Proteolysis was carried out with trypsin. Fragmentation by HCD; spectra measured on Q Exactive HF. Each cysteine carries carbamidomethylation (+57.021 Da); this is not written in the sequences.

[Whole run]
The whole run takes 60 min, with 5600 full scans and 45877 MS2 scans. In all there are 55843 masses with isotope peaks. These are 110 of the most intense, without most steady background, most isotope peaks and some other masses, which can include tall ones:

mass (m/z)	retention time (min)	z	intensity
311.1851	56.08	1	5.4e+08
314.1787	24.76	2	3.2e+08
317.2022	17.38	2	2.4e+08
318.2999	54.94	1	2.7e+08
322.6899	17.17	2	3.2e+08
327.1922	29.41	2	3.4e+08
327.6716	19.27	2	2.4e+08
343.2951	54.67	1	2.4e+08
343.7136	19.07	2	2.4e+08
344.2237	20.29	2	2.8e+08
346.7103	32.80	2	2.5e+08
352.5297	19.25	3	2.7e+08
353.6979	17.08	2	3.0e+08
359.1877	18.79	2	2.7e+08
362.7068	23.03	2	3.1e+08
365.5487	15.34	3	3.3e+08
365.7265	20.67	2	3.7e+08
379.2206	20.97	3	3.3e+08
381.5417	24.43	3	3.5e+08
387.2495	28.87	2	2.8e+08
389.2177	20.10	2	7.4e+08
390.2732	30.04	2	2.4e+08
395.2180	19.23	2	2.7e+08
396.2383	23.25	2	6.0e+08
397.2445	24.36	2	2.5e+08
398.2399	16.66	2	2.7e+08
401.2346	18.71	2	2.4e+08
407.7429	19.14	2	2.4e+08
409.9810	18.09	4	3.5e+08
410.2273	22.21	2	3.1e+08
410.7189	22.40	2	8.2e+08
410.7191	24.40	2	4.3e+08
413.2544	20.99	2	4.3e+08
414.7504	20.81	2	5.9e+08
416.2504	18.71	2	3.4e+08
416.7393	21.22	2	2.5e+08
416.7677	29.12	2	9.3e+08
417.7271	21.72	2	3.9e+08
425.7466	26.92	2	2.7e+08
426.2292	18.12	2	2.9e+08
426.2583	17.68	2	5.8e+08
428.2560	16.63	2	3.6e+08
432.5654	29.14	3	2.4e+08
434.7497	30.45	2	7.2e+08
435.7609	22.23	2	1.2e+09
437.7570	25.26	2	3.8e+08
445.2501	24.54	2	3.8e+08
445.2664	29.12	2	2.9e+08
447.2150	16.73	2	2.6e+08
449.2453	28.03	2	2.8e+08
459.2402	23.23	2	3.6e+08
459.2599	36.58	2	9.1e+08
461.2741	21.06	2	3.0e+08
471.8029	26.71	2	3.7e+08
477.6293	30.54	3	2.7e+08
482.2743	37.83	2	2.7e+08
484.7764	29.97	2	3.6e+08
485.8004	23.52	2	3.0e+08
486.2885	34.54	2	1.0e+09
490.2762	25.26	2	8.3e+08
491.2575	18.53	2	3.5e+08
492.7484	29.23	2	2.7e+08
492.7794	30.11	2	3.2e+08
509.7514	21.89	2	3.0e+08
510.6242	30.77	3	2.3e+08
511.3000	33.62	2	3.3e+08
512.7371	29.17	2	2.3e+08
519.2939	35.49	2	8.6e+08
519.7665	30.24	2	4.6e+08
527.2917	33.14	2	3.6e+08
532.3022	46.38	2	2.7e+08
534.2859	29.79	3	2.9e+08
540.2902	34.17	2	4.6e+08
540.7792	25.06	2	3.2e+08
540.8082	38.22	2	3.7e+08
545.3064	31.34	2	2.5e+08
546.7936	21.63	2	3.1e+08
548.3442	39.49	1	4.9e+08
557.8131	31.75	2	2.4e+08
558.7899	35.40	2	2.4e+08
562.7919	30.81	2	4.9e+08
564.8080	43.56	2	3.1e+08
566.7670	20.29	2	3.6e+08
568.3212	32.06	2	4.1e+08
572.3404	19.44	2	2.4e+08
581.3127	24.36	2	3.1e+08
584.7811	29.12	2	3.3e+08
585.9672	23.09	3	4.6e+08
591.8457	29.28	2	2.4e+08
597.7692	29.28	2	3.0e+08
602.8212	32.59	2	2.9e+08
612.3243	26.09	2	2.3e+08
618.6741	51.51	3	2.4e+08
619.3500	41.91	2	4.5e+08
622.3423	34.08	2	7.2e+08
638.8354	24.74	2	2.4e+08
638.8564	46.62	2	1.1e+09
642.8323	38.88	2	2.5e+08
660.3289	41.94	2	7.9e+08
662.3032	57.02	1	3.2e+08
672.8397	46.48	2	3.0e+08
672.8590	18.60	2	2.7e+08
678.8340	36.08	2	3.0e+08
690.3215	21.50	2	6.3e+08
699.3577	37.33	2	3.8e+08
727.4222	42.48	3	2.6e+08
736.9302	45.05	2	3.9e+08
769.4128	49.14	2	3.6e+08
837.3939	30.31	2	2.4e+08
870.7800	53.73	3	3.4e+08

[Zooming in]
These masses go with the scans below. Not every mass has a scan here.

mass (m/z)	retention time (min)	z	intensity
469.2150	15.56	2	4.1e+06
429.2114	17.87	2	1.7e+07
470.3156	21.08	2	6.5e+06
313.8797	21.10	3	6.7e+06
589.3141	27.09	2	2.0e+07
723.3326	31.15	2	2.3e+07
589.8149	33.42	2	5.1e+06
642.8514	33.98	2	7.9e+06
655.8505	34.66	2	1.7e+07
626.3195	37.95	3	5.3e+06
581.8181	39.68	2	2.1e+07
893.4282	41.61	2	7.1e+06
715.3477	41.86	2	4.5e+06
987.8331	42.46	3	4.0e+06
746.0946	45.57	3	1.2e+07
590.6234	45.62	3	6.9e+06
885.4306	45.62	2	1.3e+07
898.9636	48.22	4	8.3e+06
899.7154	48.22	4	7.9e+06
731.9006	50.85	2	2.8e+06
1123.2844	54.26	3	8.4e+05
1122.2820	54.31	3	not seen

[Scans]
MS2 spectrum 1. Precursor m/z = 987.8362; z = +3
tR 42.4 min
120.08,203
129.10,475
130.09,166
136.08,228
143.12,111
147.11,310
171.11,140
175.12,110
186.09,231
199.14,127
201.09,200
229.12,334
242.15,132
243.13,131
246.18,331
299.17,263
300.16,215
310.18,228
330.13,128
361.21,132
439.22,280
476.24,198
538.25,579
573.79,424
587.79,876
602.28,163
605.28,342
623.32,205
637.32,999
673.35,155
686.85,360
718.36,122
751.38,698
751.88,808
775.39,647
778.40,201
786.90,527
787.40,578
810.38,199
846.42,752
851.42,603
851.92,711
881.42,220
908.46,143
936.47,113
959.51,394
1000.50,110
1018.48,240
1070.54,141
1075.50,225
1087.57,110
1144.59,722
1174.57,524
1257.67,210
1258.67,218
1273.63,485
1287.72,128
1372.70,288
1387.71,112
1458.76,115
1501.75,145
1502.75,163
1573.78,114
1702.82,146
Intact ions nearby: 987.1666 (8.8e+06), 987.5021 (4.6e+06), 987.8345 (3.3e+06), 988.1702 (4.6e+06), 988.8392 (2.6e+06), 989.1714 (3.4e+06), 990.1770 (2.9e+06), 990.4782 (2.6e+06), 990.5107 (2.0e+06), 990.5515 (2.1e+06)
Candidate peptides:
  TELGWNPTKTPFAELVRIM(ox)VEHDMK via the M+3 peak	outside chance, 20%
  TELGWNPTKTPFAELVRIMVEHDM(ox)K via the M+3 peak	outside chance, 15%
Fragment matches for the leading candidate: y10^2+ 637.32 | y9^2+ 587.79 | b14^2+ isotope 787.40 | b14^2+ 786.90 | y9 1174.57 | y10 1273.63 | y1-H2O 129.10 | b12^2+ 686.85 | y1 147.11 | b12 1372.70 | y8 1018.48 | b8-H2O 881.42 | int(ELG) 300.16 | F immonium 120.08 | y1-NH3 130.09

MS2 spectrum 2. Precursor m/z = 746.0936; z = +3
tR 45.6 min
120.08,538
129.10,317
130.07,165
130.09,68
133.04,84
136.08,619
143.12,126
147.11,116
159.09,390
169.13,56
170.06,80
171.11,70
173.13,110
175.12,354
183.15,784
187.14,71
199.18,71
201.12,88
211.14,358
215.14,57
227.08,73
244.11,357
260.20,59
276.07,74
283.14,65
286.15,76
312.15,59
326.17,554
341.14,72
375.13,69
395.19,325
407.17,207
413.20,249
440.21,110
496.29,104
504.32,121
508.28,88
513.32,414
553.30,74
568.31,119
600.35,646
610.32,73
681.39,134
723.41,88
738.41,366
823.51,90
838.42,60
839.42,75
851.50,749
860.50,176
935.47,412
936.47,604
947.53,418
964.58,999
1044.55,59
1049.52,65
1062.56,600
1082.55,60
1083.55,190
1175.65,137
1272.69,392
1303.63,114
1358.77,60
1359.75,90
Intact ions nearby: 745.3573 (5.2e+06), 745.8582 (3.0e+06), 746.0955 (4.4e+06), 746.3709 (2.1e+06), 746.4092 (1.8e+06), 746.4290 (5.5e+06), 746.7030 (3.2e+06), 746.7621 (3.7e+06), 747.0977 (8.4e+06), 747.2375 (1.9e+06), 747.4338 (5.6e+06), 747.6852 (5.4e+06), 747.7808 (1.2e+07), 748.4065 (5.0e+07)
Candidate peptides:
  KPDQVIGIIPIDSIFSPIQR	secure, 99%
Fragment matches: b9 964.58 | int(IP-CO) 183.15 | b8 851.50 | y5 600.35 | y9 1062.56 | int(PID) 326.17 | F immonium 120.08 | y8 947.53 | y4 513.32 | y11 1272.69 | b7 738.41 | int(IP) 211.14 | y1 175.12 | int(PIDS) 413.20 | y7 860.50 | y10 1175.65 | b6 681.39 | int(IG-CO) 143.12 | b5 568.31 | int(SI-CO) 173.13 | int(PDQV) 440.21 | y4-NH3 496.29 | a8 823.51 | b13-NH3 1359.75 | int(SI) 201.12 | y2-NH3 286.15 | int(PDQVI) 553.30 | int(PDQVIG) 610.32 | int(IG) 171.11 | b13-H2O 1358.77 | y9-H2O 1044.55

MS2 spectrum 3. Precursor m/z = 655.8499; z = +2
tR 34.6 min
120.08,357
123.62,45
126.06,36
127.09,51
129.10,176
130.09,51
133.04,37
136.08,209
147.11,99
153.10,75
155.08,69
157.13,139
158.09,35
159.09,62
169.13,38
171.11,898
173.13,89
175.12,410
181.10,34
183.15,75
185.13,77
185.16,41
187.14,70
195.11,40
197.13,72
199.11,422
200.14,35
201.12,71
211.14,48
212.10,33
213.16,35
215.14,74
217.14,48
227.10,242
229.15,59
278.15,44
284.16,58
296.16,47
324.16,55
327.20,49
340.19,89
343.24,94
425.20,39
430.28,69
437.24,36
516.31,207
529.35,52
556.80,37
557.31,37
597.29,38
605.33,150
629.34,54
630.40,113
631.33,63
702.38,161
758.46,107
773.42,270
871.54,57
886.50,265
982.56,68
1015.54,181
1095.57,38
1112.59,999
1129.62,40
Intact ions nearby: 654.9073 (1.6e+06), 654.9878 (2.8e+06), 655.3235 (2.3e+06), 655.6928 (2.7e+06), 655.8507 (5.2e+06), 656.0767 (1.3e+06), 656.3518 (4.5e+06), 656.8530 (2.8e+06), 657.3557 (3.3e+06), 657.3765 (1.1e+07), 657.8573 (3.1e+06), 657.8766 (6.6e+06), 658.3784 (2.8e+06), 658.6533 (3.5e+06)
Candidate peptides:
  TPPELAADILDR	secure, 99%
Fragment matches: y10 1112.59 | a2 171.11 | b2 199.11 | y1 175.12 | y7 773.42 | y8 886.50 | int(PE) 227.10 | y4 516.31 | y9 1015.54 | y6 702.38 | y11^2+ 605.33 | int(LA-CO) 157.13 | int(PEL) 340.19 | int(LA) 185.13 | int(PPE) 324.16 | b3 296.16 | b3-H2O 278.15 | int(PP) 195.11 | b4 425.20 | int(PELAAD) 597.29 | y10-NH3 1095.57 | y10^2+ isotope 557.31 | y10^2+ 556.80 | int(PPEL) 437.24 | y1-NH3 158.09 | b2-H2O 181.10

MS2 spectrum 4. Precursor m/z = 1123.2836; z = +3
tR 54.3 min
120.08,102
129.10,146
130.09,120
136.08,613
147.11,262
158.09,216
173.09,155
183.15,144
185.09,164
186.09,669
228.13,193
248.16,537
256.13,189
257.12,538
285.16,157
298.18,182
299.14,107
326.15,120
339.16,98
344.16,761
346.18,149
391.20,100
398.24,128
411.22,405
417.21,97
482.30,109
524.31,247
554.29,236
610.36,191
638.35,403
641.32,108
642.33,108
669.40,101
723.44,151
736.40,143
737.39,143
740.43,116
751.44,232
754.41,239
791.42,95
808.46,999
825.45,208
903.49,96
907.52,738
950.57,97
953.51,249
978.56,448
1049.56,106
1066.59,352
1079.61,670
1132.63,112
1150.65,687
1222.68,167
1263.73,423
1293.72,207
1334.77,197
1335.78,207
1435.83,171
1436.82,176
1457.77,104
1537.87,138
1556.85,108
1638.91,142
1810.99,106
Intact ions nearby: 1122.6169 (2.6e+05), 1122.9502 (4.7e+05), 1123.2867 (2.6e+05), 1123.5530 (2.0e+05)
Candidate peptides:
  NAASPISLAQIGVAYVTATTTALATAVGLNLYTK via the M+3 peak	secure, 99%
Fragment matches: y7 808.46 | b4 344.16 | y8 907.52 | y11 1150.65 | y10 1079.61 | b2 186.09 | Y immonium 136.08 | b3 257.12 | y2 248.16 | y9 978.56 | y12 1263.73 | y3 411.22 | y5 638.35 | b11 1066.59 | y1 147.11 | b10 953.51 | y4 524.31 | b8 754.41 | b6 554.29 | y6 751.44 | a2 158.09 | b9 825.45 | b14 1293.72 | y13 isotope 1335.78 | y13 1334.77 | int(LN) 228.13 | int(PISLAQ) 610.36 | int(ASP) 256.13 | int(SPI) 298.18 | y14 isotope 1436.82 | y14 1435.83 | b13 1222.68 | int(SP) 185.09 | int(GLN) 285.16 | int(TA) 173.09 | y1-H2O 129.10 | b8-H2O 736.40 | int(QIGV) 398.24 | y1-NH3 130.09 | b4-H2O 326.15 | y11-H2O 1132.63 | b7 641.32 | b11-NH3 1049.56 | int(NLY) 391.20 | y7-NH3 791.42

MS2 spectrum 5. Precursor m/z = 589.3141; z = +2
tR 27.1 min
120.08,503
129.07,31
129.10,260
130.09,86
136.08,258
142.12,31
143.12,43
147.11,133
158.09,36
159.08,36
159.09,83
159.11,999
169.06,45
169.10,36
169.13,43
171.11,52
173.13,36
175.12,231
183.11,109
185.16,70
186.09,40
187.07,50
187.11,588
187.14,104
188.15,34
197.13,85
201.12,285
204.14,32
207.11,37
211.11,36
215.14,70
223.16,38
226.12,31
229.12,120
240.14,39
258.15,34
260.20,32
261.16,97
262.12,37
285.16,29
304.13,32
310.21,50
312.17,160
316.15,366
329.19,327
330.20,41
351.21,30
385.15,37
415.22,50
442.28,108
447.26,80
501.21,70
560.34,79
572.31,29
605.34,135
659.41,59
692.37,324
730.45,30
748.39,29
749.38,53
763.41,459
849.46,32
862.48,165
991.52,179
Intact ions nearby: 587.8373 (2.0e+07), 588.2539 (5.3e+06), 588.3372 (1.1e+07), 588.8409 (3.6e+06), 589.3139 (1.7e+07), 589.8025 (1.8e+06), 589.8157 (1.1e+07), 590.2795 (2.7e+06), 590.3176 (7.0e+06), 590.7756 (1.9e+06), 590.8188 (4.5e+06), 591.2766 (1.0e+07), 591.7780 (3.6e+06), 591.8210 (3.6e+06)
Candidate peptides:
  SVEVASYIPGR	secure, 99%
Fragment matches: a2 159.11 | b2 187.11 | y7 763.41 | b3 316.15 | y3 329.19 | y6 692.37 | int(VE-CO) 201.12 | Y immonium 136.08 | y1 175.12 | y9 991.52 | y8 862.48 | y3-NH3 312.17 | y5 605.34 | int(VE) 229.12 | y4 442.28 | int(VA) 171.11 | b4 415.22 | int(VA-CO) 143.12 | int(VAS-H2O) 240.14 | y1-NH3 158.09 | int(AS) 159.08 | int(VE-H2O) 211.11 | b2-H2O 169.10 | int(VAS) 258.15

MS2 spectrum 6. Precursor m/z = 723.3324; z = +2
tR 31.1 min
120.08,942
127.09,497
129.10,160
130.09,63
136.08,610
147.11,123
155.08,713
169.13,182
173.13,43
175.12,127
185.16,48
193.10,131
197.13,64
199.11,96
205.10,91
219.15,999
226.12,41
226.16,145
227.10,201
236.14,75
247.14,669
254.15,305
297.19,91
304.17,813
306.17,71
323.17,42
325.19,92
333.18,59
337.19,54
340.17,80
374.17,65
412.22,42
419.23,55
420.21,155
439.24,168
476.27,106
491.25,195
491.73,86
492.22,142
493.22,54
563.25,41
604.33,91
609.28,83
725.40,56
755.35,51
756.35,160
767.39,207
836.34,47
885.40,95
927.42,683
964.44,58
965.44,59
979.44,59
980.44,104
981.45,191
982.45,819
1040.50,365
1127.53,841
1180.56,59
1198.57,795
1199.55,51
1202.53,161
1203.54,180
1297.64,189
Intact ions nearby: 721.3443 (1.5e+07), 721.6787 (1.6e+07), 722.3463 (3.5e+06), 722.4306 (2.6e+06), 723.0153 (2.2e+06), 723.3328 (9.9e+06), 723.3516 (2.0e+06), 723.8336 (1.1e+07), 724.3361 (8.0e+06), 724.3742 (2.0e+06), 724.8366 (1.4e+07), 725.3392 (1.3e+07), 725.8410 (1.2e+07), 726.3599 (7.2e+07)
Candidate peptides:
  VFGYPEFDASGEK	secure, 99%
Fragment matches: a2 219.15 | F immonium 120.08 | b3 304.17 | b2 247.14 | Y immonium 136.08 | y5 491.25 | y1-H2O 129.10 | y4 420.21 | y1 147.11 | int(PEF) 374.17 | y1-NH3 130.09 | y3 333.18 | y9 979.44 | y10-NH3^2+ 563.25

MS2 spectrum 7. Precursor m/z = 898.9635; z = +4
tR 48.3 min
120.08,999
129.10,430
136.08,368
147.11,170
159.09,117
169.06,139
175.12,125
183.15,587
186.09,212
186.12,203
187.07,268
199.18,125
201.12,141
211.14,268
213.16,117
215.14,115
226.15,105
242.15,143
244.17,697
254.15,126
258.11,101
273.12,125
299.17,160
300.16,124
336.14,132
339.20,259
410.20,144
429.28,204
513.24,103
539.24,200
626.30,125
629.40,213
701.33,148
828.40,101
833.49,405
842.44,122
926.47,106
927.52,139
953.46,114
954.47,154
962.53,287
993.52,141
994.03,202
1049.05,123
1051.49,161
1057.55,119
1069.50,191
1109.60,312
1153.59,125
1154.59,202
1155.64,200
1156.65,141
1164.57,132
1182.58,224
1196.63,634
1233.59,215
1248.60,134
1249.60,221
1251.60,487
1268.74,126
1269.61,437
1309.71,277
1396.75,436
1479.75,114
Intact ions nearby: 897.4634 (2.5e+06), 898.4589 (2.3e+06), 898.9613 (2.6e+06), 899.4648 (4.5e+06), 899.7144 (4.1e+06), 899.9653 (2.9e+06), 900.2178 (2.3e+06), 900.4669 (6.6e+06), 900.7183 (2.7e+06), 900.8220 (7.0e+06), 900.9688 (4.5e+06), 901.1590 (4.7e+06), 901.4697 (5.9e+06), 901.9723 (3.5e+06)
Candidate peptides:
  EGLQEIFHDISPIQGFTGNLSLSFEGFSLGKPK	secure, 99%
Fragment matches: F immonium 120.08 | y2 244.17 | y11 1196.63 | int(PI-CO) 183.15 | b11-H2O 1251.60 | b11 1269.61 | y13 1396.75 | y1-H2O 129.10 | y8 833.49 | y10 1109.60 | y9 962.53 | y12 1309.71 | b2 187.07 | int(PI) 211.14 | int(PIQ) 339.20 | b10 1182.58 | y6 629.40 | int(QG) 186.09 | y4 429.28 | int(GK) 186.12 | y19^2+ isotope 994.03 | b5-H2O 539.24 | b9 1069.50 | y1 147.11 | b9-H2O 1051.49 | int(GLQ) 299.17 | b8 954.47 | b4-H2O 410.20 | int(LQ) 242.15 | y19^2+ 993.52 | int(IS) 201.12 | b2-H2O 169.06 | b10-H2O 1164.57 | int(TGN) 273.12 | b3 300.16 | y20^2+ 1057.55 | b13 1479.75 | a8 926.47 | y2-H2O 226.15 | int(IFHD) 513.24 | int(QE) 258.11

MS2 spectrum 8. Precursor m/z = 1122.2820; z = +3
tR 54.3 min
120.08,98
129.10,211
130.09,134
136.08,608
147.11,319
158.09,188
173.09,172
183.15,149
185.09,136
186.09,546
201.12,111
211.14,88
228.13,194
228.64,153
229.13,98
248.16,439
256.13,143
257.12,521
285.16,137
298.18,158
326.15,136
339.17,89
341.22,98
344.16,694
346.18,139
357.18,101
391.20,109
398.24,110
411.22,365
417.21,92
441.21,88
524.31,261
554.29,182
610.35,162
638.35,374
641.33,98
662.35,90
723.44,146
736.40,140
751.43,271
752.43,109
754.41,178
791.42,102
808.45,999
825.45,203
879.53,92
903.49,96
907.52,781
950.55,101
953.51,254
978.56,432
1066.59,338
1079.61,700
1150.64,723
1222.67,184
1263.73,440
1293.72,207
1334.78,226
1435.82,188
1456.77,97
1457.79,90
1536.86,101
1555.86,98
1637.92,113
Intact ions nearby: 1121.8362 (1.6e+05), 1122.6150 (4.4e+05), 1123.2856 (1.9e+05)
Candidate peptides:
  NAASPISLAQIGVAYVTATTTALATAVGLNLYTK	secure, 99%
Fragment matches: y7 808.45 | y8 907.52 | y11 1150.64 | y10 1079.61 | b4 344.16 | Y immonium 136.08 | b2 186.09 | b3 257.12 | y12 1263.73 | y2 248.16 | y9 978.56 | y5 638.35 | y3 411.22 | b11 1066.59 | y1 147.11 | y6 751.43 | y4 524.31 | b10 953.51 | y1-H2O 129.10 | b14 1293.72 | b9 825.45 | int(LN) 228.13 | a2 158.09 | y14 1435.82 | b13 1222.67 | b6 554.29 | b8 754.41 | int(TA) 173.09 | int(PISLAQ) 610.35 | int(SPI) 298.18 | int(PI-CO) 183.15 | int(ASP) 256.13 | b8-H2O 736.40 | int(GLN) 285.16 | b4-H2O 326.15 | int(SP) 185.09 | y1-NH3 130.09 | y16 1637.92 | int(IS) 201.12 | int(QIGV) 398.24 | int(NLY) 391.20 | y15 1536.86 | b7 641.33 | int(LNL) 341.22 | a3 229.13 | b16 1555.86 | b15 1456.77 | int(PI) 211.14 | b5 441.21

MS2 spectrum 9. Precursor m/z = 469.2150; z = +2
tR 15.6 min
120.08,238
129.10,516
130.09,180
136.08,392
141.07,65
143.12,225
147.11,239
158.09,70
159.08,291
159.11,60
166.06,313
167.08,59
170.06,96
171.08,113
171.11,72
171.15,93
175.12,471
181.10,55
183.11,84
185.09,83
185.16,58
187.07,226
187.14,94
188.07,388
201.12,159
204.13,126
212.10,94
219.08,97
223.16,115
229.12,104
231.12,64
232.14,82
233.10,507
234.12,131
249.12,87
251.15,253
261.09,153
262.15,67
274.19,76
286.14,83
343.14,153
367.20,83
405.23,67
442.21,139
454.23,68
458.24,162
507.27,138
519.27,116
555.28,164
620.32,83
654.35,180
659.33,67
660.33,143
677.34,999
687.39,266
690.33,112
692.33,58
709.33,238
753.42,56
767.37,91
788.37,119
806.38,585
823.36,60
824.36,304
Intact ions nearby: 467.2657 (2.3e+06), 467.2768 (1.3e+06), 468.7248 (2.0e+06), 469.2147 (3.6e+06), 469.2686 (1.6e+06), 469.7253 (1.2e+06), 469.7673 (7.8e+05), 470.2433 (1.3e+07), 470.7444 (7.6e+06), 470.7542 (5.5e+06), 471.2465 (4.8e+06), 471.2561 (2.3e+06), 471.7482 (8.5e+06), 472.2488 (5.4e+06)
Candidate peptides:
  MEGTNMVR	secure, 99%
Fragment matches: y6 677.34 | y7 806.38 | a2 233.10 | y1 175.12 | b2 261.09 | y7-H2O 788.37 | y4 519.27 | y5 620.32 | y2 274.19 | y1-NH3 158.09 | y3 405.23 | y6-H2O 659.33

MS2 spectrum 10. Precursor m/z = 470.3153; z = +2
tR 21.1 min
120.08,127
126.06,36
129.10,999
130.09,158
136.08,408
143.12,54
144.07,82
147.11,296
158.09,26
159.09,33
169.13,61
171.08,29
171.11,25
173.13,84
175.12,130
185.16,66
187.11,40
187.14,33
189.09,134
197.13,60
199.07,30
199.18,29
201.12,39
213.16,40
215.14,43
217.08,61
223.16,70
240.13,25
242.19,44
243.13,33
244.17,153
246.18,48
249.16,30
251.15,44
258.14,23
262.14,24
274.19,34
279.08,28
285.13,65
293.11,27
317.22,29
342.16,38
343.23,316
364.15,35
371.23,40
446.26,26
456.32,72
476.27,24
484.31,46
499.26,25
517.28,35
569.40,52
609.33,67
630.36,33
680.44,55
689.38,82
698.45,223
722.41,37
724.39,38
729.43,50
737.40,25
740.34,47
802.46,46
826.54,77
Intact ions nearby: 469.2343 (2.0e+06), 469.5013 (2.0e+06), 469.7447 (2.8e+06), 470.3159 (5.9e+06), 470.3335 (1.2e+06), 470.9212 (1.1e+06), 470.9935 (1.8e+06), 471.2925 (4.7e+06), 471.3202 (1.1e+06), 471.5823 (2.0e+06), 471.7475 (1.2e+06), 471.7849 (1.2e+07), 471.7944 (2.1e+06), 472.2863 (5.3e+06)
Candidate peptides:
  IKEILPVK	secure, 99%
Fragment matches: y1-H2O 129.10 | y3 343.23 | y1 147.11 | y6 698.45 | y1-NH3 130.09 | y7 826.54 | y4 456.32 | y6-H2O 680.44 | y5 569.40 | y2 246.18 | b4 484.31 | b2 242.19 | b3 371.23

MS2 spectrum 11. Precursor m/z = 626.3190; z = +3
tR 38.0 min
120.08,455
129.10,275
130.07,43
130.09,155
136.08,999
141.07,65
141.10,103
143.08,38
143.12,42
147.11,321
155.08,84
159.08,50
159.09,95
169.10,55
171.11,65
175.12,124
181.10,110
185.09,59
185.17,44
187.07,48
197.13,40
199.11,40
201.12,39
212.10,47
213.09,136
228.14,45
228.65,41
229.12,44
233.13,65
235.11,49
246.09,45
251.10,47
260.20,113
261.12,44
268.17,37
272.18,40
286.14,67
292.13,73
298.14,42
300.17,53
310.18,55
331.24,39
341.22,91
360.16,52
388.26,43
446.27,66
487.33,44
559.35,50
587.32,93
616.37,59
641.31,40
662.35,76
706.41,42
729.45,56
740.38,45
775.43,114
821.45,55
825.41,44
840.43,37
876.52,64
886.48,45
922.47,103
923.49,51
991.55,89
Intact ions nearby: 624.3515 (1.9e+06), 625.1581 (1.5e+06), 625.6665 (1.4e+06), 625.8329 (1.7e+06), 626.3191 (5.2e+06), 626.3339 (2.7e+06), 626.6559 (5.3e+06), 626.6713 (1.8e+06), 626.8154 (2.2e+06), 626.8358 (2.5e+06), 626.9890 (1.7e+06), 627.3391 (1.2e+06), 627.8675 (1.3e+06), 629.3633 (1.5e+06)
Candidate peptides:
  LNEHFVNTTDFLDAIK	secure, 99%
Fragment matches: F immonium 120.08 | y1 147.11 | y1-H2O 129.10 | y1-NH3 130.09 | y2 260.20 | y4 446.27 | y7 821.45 | y5 559.35 | b2 228.14 | b6 740.38 | y14^2+ 825.41 | y6 706.41 | b5 641.31 | y3 331.24

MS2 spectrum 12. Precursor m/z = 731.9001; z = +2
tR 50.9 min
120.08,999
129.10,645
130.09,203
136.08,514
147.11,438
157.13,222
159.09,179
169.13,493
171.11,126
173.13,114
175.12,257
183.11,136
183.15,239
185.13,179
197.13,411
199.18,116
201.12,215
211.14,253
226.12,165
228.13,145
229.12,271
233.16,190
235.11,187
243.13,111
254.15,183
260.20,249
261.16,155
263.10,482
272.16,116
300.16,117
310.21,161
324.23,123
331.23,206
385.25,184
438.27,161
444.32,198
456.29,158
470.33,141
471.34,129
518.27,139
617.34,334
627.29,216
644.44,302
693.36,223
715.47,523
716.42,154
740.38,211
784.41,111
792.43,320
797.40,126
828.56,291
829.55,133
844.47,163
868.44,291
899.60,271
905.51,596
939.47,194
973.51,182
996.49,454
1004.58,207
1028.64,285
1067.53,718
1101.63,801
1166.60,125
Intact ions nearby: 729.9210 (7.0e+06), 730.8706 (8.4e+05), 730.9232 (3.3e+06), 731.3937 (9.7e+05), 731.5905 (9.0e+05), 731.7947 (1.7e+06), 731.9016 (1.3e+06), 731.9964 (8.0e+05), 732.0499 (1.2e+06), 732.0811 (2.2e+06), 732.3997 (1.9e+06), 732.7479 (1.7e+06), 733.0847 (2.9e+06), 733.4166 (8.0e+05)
Candidate peptides:
  FDVPVLVEEFLR	secure, 99%
Fragment matches: F immonium 120.08 | y9 1101.63 | y7 905.51 | b2 263.10 | y6 792.43 | y1 175.12 | y5 693.36 | y8 1004.58 | a2 235.11 | int(PVL) 310.21

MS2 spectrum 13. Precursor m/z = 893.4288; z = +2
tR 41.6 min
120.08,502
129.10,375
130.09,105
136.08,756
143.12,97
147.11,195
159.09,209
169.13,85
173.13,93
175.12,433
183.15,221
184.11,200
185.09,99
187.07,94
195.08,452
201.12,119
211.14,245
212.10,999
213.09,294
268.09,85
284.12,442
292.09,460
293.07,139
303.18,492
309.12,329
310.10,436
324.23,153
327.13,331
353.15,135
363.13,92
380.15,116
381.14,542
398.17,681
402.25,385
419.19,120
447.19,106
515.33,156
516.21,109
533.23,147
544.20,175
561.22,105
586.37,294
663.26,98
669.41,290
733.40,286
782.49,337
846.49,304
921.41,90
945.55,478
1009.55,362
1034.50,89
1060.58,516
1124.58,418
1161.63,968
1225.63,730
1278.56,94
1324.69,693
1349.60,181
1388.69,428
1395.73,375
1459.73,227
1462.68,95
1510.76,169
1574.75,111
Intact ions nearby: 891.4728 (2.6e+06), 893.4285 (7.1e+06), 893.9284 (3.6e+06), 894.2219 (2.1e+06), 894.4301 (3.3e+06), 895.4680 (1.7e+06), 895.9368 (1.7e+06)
Candidate peptides:
  NPDAYTDYLM(ox)AIVGAR	secure, 99%
Fragment matches: b2 212.10 | y11-CH4SO 1161.63 | Y immonium 136.08 | y11 1225.63 | y12-CH4SO 1324.69 | b4 398.17 | b4-NH3 381.14 | y10-CH4SO 1060.58 | y3 303.18 | y9-CH4SO 945.55 | b2-NH3 195.08 | int(PDA) 284.12 | b3-NH3 310.10 | y1 175.12 | y12 1388.69 | y10 1124.58 | y4 402.25 | y13-CH4SO 1395.73 | y9 1009.55 | y8-CH4SO 782.49 | b3 327.13 | b3-H2O 309.12 | y8 846.49 | int(PD) 213.09 | y6 586.37 | y7-CH4SO 669.41 | y7 733.40 | y13 1459.73 | a2 184.11 | b5-NH3 544.20 | y14-CH4SO 1510.76 | y5 515.33 | y14 1574.75 | int(PDAY) 447.19 | int(PD-CO) 185.09 | int(PDAYTD) 663.26 | int(DA) 187.07

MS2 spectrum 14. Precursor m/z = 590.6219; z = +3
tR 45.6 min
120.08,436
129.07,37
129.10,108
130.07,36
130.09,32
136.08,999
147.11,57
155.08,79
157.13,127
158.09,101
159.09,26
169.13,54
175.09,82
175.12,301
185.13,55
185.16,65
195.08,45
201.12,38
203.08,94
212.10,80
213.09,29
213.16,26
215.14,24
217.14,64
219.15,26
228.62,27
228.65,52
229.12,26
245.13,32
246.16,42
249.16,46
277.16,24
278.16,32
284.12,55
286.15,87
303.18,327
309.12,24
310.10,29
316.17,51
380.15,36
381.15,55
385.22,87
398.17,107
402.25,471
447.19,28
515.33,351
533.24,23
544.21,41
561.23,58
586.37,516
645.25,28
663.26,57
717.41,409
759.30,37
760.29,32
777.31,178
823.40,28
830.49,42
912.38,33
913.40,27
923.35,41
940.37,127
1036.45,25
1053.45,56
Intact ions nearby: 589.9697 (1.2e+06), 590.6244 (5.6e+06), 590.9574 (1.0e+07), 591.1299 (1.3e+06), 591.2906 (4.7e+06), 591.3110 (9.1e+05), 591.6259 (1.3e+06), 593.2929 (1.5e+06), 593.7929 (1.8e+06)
Compared with scan 13, this peptide measures about 16.00 Da lighter. Recurring here: that scan's b2, b4, y1, y3, y4, y5 and y6. Shifted by that mass: that scan's y7 to 717.41, y8 to 830.49.
Candidate peptides:
  NPDAYTDYLMAIVGAR	secure, 99%
Fragment matches: Y immonium 136.08 | y6 586.37 | y4 402.25 | y7 717.41 | y5 515.33 | y3 303.18 | y1 175.12 | b7 777.31 | b8 940.37 | int(AI-CO) 157.13 | b4 398.17 | y1-NH3 158.09 | int(MA) 203.08 | y4-NH3 385.22 | y3-NH3 286.15 | int(MA-CO) 175.09 | b2 212.10 | int(IV-CO) 185.16 | int(LM-CO) 217.14 | b5 561.23 | int(PDAYTD) 663.26 | b9 1053.45 | int(AI) 185.13 | int(PDA) 284.12 | int(LMA) 316.17 | int(YL-CO) 249.16 | b2-NH3 195.08 | y8 830.49 | y2 246.16 | b5-NH3 544.21 | b7-H2O 759.30 | int(GA) 129.07 | int(YTD) 380.15 | b7-NH3 760.29 | int(LM) 245.13 | int(PD) 213.09 | b3-NH3 310.10 | b6-NH3 645.25 | int(PDAY) 447.19 | int(IV) 213.16 | b3-H2O 309.12 | int(YL) 277.16 | a5 533.24

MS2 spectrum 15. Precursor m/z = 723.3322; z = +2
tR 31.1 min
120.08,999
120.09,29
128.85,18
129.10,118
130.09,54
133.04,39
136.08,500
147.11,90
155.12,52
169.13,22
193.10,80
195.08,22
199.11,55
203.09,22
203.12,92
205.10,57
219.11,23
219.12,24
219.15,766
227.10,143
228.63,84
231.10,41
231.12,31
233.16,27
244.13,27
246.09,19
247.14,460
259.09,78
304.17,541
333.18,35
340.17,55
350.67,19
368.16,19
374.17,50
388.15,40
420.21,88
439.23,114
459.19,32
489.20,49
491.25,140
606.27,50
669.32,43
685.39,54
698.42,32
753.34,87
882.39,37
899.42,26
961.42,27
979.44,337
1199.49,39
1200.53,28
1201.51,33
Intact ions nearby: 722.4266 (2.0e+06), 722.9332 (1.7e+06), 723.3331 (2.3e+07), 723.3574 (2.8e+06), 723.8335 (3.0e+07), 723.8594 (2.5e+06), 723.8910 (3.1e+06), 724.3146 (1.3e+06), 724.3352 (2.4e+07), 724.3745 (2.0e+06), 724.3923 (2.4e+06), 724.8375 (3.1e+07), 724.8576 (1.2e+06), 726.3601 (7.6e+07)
Same precursor as scan 6 and at about the same time. Shared peaks include scan 6's b2, b3, y1, y3, y4, y5 and y9.
Candidate peptides:
  VFGYPEFDASGEK	secure, 99%
Fragment matches: F immonium 120.08 | a2 219.15 | b3 304.17 | Y immonium 136.08 | b2 247.14 | y9 979.44 | int(PE) 227.10 | y5 491.25 | y1-H2O 129.10 | y1 147.11 | y4 420.21 | y7 753.34 | int(FG) 205.10 | int(PE-CO) 199.11 | y1-NH3 130.09 | int(PEF) 374.17 | y6 606.27 | int(PEFD) 489.20 | y8 882.39 | y3 333.18 | int(FGY) 368.16

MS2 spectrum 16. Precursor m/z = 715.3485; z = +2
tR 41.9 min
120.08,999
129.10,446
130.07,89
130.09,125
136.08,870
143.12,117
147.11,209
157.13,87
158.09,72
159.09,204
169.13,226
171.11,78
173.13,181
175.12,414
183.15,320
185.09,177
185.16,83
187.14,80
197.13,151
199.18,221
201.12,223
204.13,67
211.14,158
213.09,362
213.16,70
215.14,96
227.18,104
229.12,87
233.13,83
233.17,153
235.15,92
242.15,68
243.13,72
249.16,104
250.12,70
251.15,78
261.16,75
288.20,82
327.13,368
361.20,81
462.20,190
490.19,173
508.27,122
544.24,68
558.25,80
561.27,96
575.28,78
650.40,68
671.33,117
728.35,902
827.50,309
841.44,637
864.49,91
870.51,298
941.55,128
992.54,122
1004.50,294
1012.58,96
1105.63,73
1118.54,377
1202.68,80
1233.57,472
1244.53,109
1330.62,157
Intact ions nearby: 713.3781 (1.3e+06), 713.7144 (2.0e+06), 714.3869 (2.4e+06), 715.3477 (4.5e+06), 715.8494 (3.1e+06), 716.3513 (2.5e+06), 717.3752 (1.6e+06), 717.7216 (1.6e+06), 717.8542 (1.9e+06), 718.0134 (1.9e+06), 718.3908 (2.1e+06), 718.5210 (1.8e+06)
Candidate peptides:
  VPDNYLGYFWR	favoured, 75%
Fragment matches: F immonium 120.08 | y5 728.35 | Y immonium 136.08 | y6 841.44 | y9 1233.57 | y1 175.12 | y8 1118.54 | int(PDN) 327.13 | int(PD) 213.09 | y7 1004.50 | a2 169.13 | W immonium 159.09 | int(PD-CO) 185.09 | int(PDNY) 490.19 | y10 1330.62 | b2 197.13 | y3 508.27 | y4 671.33 | int(LG-CO) 143.12 | y2 361.20 | int(LG) 171.11 | y1-NH3 158.09

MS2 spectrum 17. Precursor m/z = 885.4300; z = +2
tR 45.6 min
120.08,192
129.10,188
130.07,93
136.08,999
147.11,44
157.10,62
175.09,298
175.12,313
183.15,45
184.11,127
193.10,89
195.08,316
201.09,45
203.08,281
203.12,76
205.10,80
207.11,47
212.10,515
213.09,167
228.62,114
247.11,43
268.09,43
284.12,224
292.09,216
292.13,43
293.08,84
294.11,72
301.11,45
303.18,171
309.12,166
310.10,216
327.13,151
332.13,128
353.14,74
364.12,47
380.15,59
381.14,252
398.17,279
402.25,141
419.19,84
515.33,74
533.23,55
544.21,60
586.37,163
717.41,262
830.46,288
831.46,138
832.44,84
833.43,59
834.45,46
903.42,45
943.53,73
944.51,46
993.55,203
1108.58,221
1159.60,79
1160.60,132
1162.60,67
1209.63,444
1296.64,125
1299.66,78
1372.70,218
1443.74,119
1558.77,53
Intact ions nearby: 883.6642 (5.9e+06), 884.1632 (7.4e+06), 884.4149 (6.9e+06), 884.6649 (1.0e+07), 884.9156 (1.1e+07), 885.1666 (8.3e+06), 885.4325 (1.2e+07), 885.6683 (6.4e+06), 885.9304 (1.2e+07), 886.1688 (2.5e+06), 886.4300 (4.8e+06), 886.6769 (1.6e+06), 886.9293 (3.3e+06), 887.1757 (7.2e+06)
The same neutral mass as scan 14, in a different charge state and at about the same time. Recurring here: that scan's b2, b4, y1, y3, y4, y5, y6 and y7.
Candidate peptides:
  NPDAYTDYLMAIVGAR	secure, 99%
Fragment matches: Y immonium 136.08 | b2 212.10 | y11 1209.63 | b2-NH3 195.08 | y1 175.12 | int(MA-CO) 175.09 | int(MA) 203.08 | b4 398.17 | y7 717.41 | b4-NH3 381.14 | int(PDA) 284.12 | y10 1108.58 | y12 1372.70 | b3-NH3 310.10 | y9 993.55 | int(VG-CO) 129.10 | y3 303.18 | int(PD) 213.09 | b3-H2O 309.12 | y6 586.37 | b3 327.13 | y4 402.25 | a2 184.11 | y13 1443.74 | y5 515.33 | int(VG) 157.10 | b5-NH3 544.21 | b4-H2O 380.15 | y14 1558.77

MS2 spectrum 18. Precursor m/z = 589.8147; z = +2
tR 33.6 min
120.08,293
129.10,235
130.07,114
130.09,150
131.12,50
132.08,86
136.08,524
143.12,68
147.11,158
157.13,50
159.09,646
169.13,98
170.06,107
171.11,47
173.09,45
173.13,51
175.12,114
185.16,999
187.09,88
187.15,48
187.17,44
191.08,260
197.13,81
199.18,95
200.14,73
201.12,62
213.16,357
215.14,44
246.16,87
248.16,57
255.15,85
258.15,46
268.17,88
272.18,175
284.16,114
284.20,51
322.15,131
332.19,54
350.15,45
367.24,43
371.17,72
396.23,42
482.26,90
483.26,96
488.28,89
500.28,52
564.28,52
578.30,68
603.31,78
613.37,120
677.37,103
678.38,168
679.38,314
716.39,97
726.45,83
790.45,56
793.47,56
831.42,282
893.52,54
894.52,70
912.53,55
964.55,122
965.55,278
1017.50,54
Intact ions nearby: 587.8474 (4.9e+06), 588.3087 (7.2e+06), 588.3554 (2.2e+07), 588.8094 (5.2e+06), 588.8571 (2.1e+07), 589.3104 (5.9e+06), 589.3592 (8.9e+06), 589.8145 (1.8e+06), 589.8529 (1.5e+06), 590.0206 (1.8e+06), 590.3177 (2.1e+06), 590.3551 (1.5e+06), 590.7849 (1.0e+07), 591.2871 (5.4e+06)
Candidate peptides:
  TTWIIIEM(ox)R	probable, 90%
Fragment matches: W immonium 159.09 | y2 322.15 | y5-CH4SO 613.37 | y1 175.12 | y5 677.37 | y6-CH4SO 726.45 | b3-H2O 371.17 | y6 790.45 | y7-CH4SO 912.53 | y4 564.28 | y4-CH4SO 500.28

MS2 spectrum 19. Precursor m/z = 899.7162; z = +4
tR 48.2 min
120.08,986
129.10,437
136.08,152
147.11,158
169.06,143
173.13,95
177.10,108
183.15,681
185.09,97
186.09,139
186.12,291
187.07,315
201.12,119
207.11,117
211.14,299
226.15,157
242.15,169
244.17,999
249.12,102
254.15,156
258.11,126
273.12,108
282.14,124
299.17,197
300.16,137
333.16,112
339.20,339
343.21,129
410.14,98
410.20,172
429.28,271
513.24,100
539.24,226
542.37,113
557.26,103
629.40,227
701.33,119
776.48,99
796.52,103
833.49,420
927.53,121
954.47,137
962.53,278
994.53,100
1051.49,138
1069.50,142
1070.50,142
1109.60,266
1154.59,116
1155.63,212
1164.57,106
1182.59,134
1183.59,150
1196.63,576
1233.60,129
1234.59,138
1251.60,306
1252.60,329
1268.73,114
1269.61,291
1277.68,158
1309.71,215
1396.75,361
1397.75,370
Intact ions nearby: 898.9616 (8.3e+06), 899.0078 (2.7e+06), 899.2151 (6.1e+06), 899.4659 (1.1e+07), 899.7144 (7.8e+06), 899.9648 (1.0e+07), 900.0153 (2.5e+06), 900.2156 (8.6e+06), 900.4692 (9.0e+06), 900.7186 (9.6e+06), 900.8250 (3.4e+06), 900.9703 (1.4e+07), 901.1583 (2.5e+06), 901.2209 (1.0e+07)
Candidate peptides:
  EGLQEIFHDISPIQGFTGNLSLSFEGFSLGKPK via the M+3 peak	secure, 98%
Fragment matches: y2 244.17 | F immonium 120.08 | int(PI-CO) 183.15 | y11 1196.63 | y1-H2O 129.10 | y8 833.49 | y13 isotope 1397.75 | y13 1396.75 | int(PIQ) 339.20 | b11-H2O isotope 1252.60 | b2 187.07 | b11-H2O 1251.60 | int(PI) 211.14 | int(GK) 186.12 | b11 1269.61 | y9 962.53 | y4 429.28 | y10 1109.60 | y6 629.40 | b5-H2O 539.24 | y12 1309.71 | int(GLQ) 299.17 | b4-H2O 410.20 | int(LQ) 242.15 | y1 147.11 | y2-H2O 226.15 | b2-H2O 169.06 | b9 isotope 1070.50 | b9 1069.50 | int(QG) 186.09 | b9-H2O 1051.49 | b8 954.47 | b3 300.16 | int(QE) 258.11 | b3-H2O 282.14 | int(IS) 201.12 | y5 542.37 | int(QGF) 333.16 | int(TGN) 273.12 | b10-H2O 1164.57 | b5 557.26 | int(FT) 249.12 | y7 776.48 | int(SP) 185.09 | int(IS-CO) 173.13

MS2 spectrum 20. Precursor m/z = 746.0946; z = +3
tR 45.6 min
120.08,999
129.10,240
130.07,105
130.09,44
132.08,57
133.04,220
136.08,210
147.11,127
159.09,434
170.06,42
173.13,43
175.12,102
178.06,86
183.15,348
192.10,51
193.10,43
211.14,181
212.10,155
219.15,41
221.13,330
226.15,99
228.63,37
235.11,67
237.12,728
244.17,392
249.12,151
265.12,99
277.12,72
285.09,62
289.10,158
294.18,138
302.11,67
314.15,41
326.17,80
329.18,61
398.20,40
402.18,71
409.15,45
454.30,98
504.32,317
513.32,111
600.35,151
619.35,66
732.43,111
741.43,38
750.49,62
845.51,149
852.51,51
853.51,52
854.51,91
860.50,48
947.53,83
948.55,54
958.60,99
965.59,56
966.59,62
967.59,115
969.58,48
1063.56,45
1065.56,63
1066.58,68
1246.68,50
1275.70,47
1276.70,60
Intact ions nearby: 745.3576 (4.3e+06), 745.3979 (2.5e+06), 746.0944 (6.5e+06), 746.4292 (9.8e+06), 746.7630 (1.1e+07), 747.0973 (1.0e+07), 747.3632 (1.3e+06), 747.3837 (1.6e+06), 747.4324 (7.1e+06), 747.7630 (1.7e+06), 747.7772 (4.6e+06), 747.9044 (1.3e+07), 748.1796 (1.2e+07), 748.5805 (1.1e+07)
Same precursor as scan 2 and at about the same time. The peaks in common include that scan's y1, y4, y5, y7 and y8.
Candidate peptides:
  KPDQVIGIIPIDSIFSPIQR	probable, 90%
Fragment matches: F immonium 120.08 | y5 600.35 | y4 513.32 | y1 175.12 | b2 226.15 | y8 947.53 | y17^2+ 948.55 | y7 860.50 | y13-NH3^2+ 741.43

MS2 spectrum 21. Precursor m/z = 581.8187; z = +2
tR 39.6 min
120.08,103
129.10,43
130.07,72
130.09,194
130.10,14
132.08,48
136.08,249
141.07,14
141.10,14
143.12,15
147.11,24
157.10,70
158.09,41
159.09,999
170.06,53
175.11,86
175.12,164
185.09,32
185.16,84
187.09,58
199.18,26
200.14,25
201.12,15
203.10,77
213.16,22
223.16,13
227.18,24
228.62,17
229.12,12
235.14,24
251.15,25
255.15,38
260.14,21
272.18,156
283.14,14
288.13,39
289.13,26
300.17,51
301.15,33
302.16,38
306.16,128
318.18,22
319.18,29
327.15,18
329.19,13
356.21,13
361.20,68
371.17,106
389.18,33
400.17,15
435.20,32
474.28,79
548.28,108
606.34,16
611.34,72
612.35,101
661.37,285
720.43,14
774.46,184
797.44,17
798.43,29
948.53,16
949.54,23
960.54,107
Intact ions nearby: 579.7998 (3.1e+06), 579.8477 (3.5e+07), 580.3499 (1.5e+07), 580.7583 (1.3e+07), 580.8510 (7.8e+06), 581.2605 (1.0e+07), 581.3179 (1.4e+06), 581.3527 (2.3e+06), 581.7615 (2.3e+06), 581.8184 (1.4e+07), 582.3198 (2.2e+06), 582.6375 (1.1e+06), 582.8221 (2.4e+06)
Against scan 18, the neutral mass is about 15.99 Da lighter. Shared peaks include that scan's y1. Moved by the same mass: scan 18's y2 to 306.16, y4 to 548.28, y5 to 661.37, y6 to 774.46.
Candidate peptides:
  TTWIIIEMR	secure, 99%
Fragment matches: W immonium 159.09 | y5 661.37 | y6 774.46 | y1 175.12 | int(WI-CO) 272.18 | y2 306.16 | y4 548.28 | y7 960.54 | b3-H2O 371.17 | a2 175.11 | b2 203.10 | int(WI) 300.17 | y1-NH3 158.09 | int(TW) 288.13 | b3 389.18 | y3 435.20 | b2-H2O 185.09 | int(II-CO) 199.18 | y2-NH3 289.13 | int(II) 227.18 | int(TW-CO) 260.14

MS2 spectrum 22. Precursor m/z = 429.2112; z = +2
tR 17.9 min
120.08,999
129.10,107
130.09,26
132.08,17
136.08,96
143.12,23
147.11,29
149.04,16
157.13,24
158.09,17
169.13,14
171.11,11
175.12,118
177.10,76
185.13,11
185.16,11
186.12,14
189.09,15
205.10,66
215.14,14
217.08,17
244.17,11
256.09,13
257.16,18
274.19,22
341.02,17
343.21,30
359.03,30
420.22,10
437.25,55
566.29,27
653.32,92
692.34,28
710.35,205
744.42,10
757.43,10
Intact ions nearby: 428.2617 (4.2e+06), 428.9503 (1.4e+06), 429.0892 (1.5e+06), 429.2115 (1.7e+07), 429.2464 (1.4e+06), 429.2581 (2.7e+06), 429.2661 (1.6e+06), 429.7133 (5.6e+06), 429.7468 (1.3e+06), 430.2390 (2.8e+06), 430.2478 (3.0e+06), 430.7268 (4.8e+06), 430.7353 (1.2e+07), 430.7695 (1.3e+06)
Candidate peptides:
  FGSEYVR	secure, 99%
Fragment matches: F immonium 120.08 | y6 710.35 | y1 175.12 | Y immonium 136.08 | y5 653.32 | a2 177.10 | b2 205.10 | y3 437.25 | y6-H2O 692.34 | y4 566.29 | y2 274.19 | y2-NH3 257.16 | y1-NH3 158.09 | int(SE) 217.08 | int(SE-CO) 189.09 | y3-NH3 420.22

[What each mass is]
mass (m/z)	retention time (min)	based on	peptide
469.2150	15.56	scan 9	MEGTNMVR
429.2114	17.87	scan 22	FGSEYVR
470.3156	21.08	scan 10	IKEILPVK
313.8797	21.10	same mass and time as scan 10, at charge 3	IKEILPVK
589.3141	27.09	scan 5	SVEVASYIPGR
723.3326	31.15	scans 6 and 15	VFGYPEFDASGEK
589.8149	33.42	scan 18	TTWIIIEM(ox)R
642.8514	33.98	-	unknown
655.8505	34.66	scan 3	TPPELAADILDR
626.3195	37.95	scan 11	LNEHFVNTTDFLDAIK
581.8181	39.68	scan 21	TTWIIIEMR
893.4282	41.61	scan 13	NPDAYTDYLM(ox)AIVGAR
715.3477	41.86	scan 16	VPDNYLGYFWR (uncertain)
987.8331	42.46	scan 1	TELGWNPTKTPFAELVRIM(ox)VEHDMK via the M+3 peak (only a guess)
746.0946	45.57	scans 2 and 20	KPDQVIGIIPIDSIFSPIQR
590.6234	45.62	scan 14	NPDAYTDYLMAIVGAR
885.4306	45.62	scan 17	NPDAYTDYLMAIVGAR
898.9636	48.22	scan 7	EGLQEIFHDISPIQGFTGNLSLSFEGFSLGKPK
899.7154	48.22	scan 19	EGLQEIFHDISPIQGFTGNLSLSFEGFSLGKPK via the M+3 peak
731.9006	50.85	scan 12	FDVPVLVEEFLR
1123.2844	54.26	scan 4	NAASPISLAQIGVAYVTATTTALATAVGLNLYTK via the M+3 peak
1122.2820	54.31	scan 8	NAASPISLAQIGVAYVTATTTALATAVGLNLYTK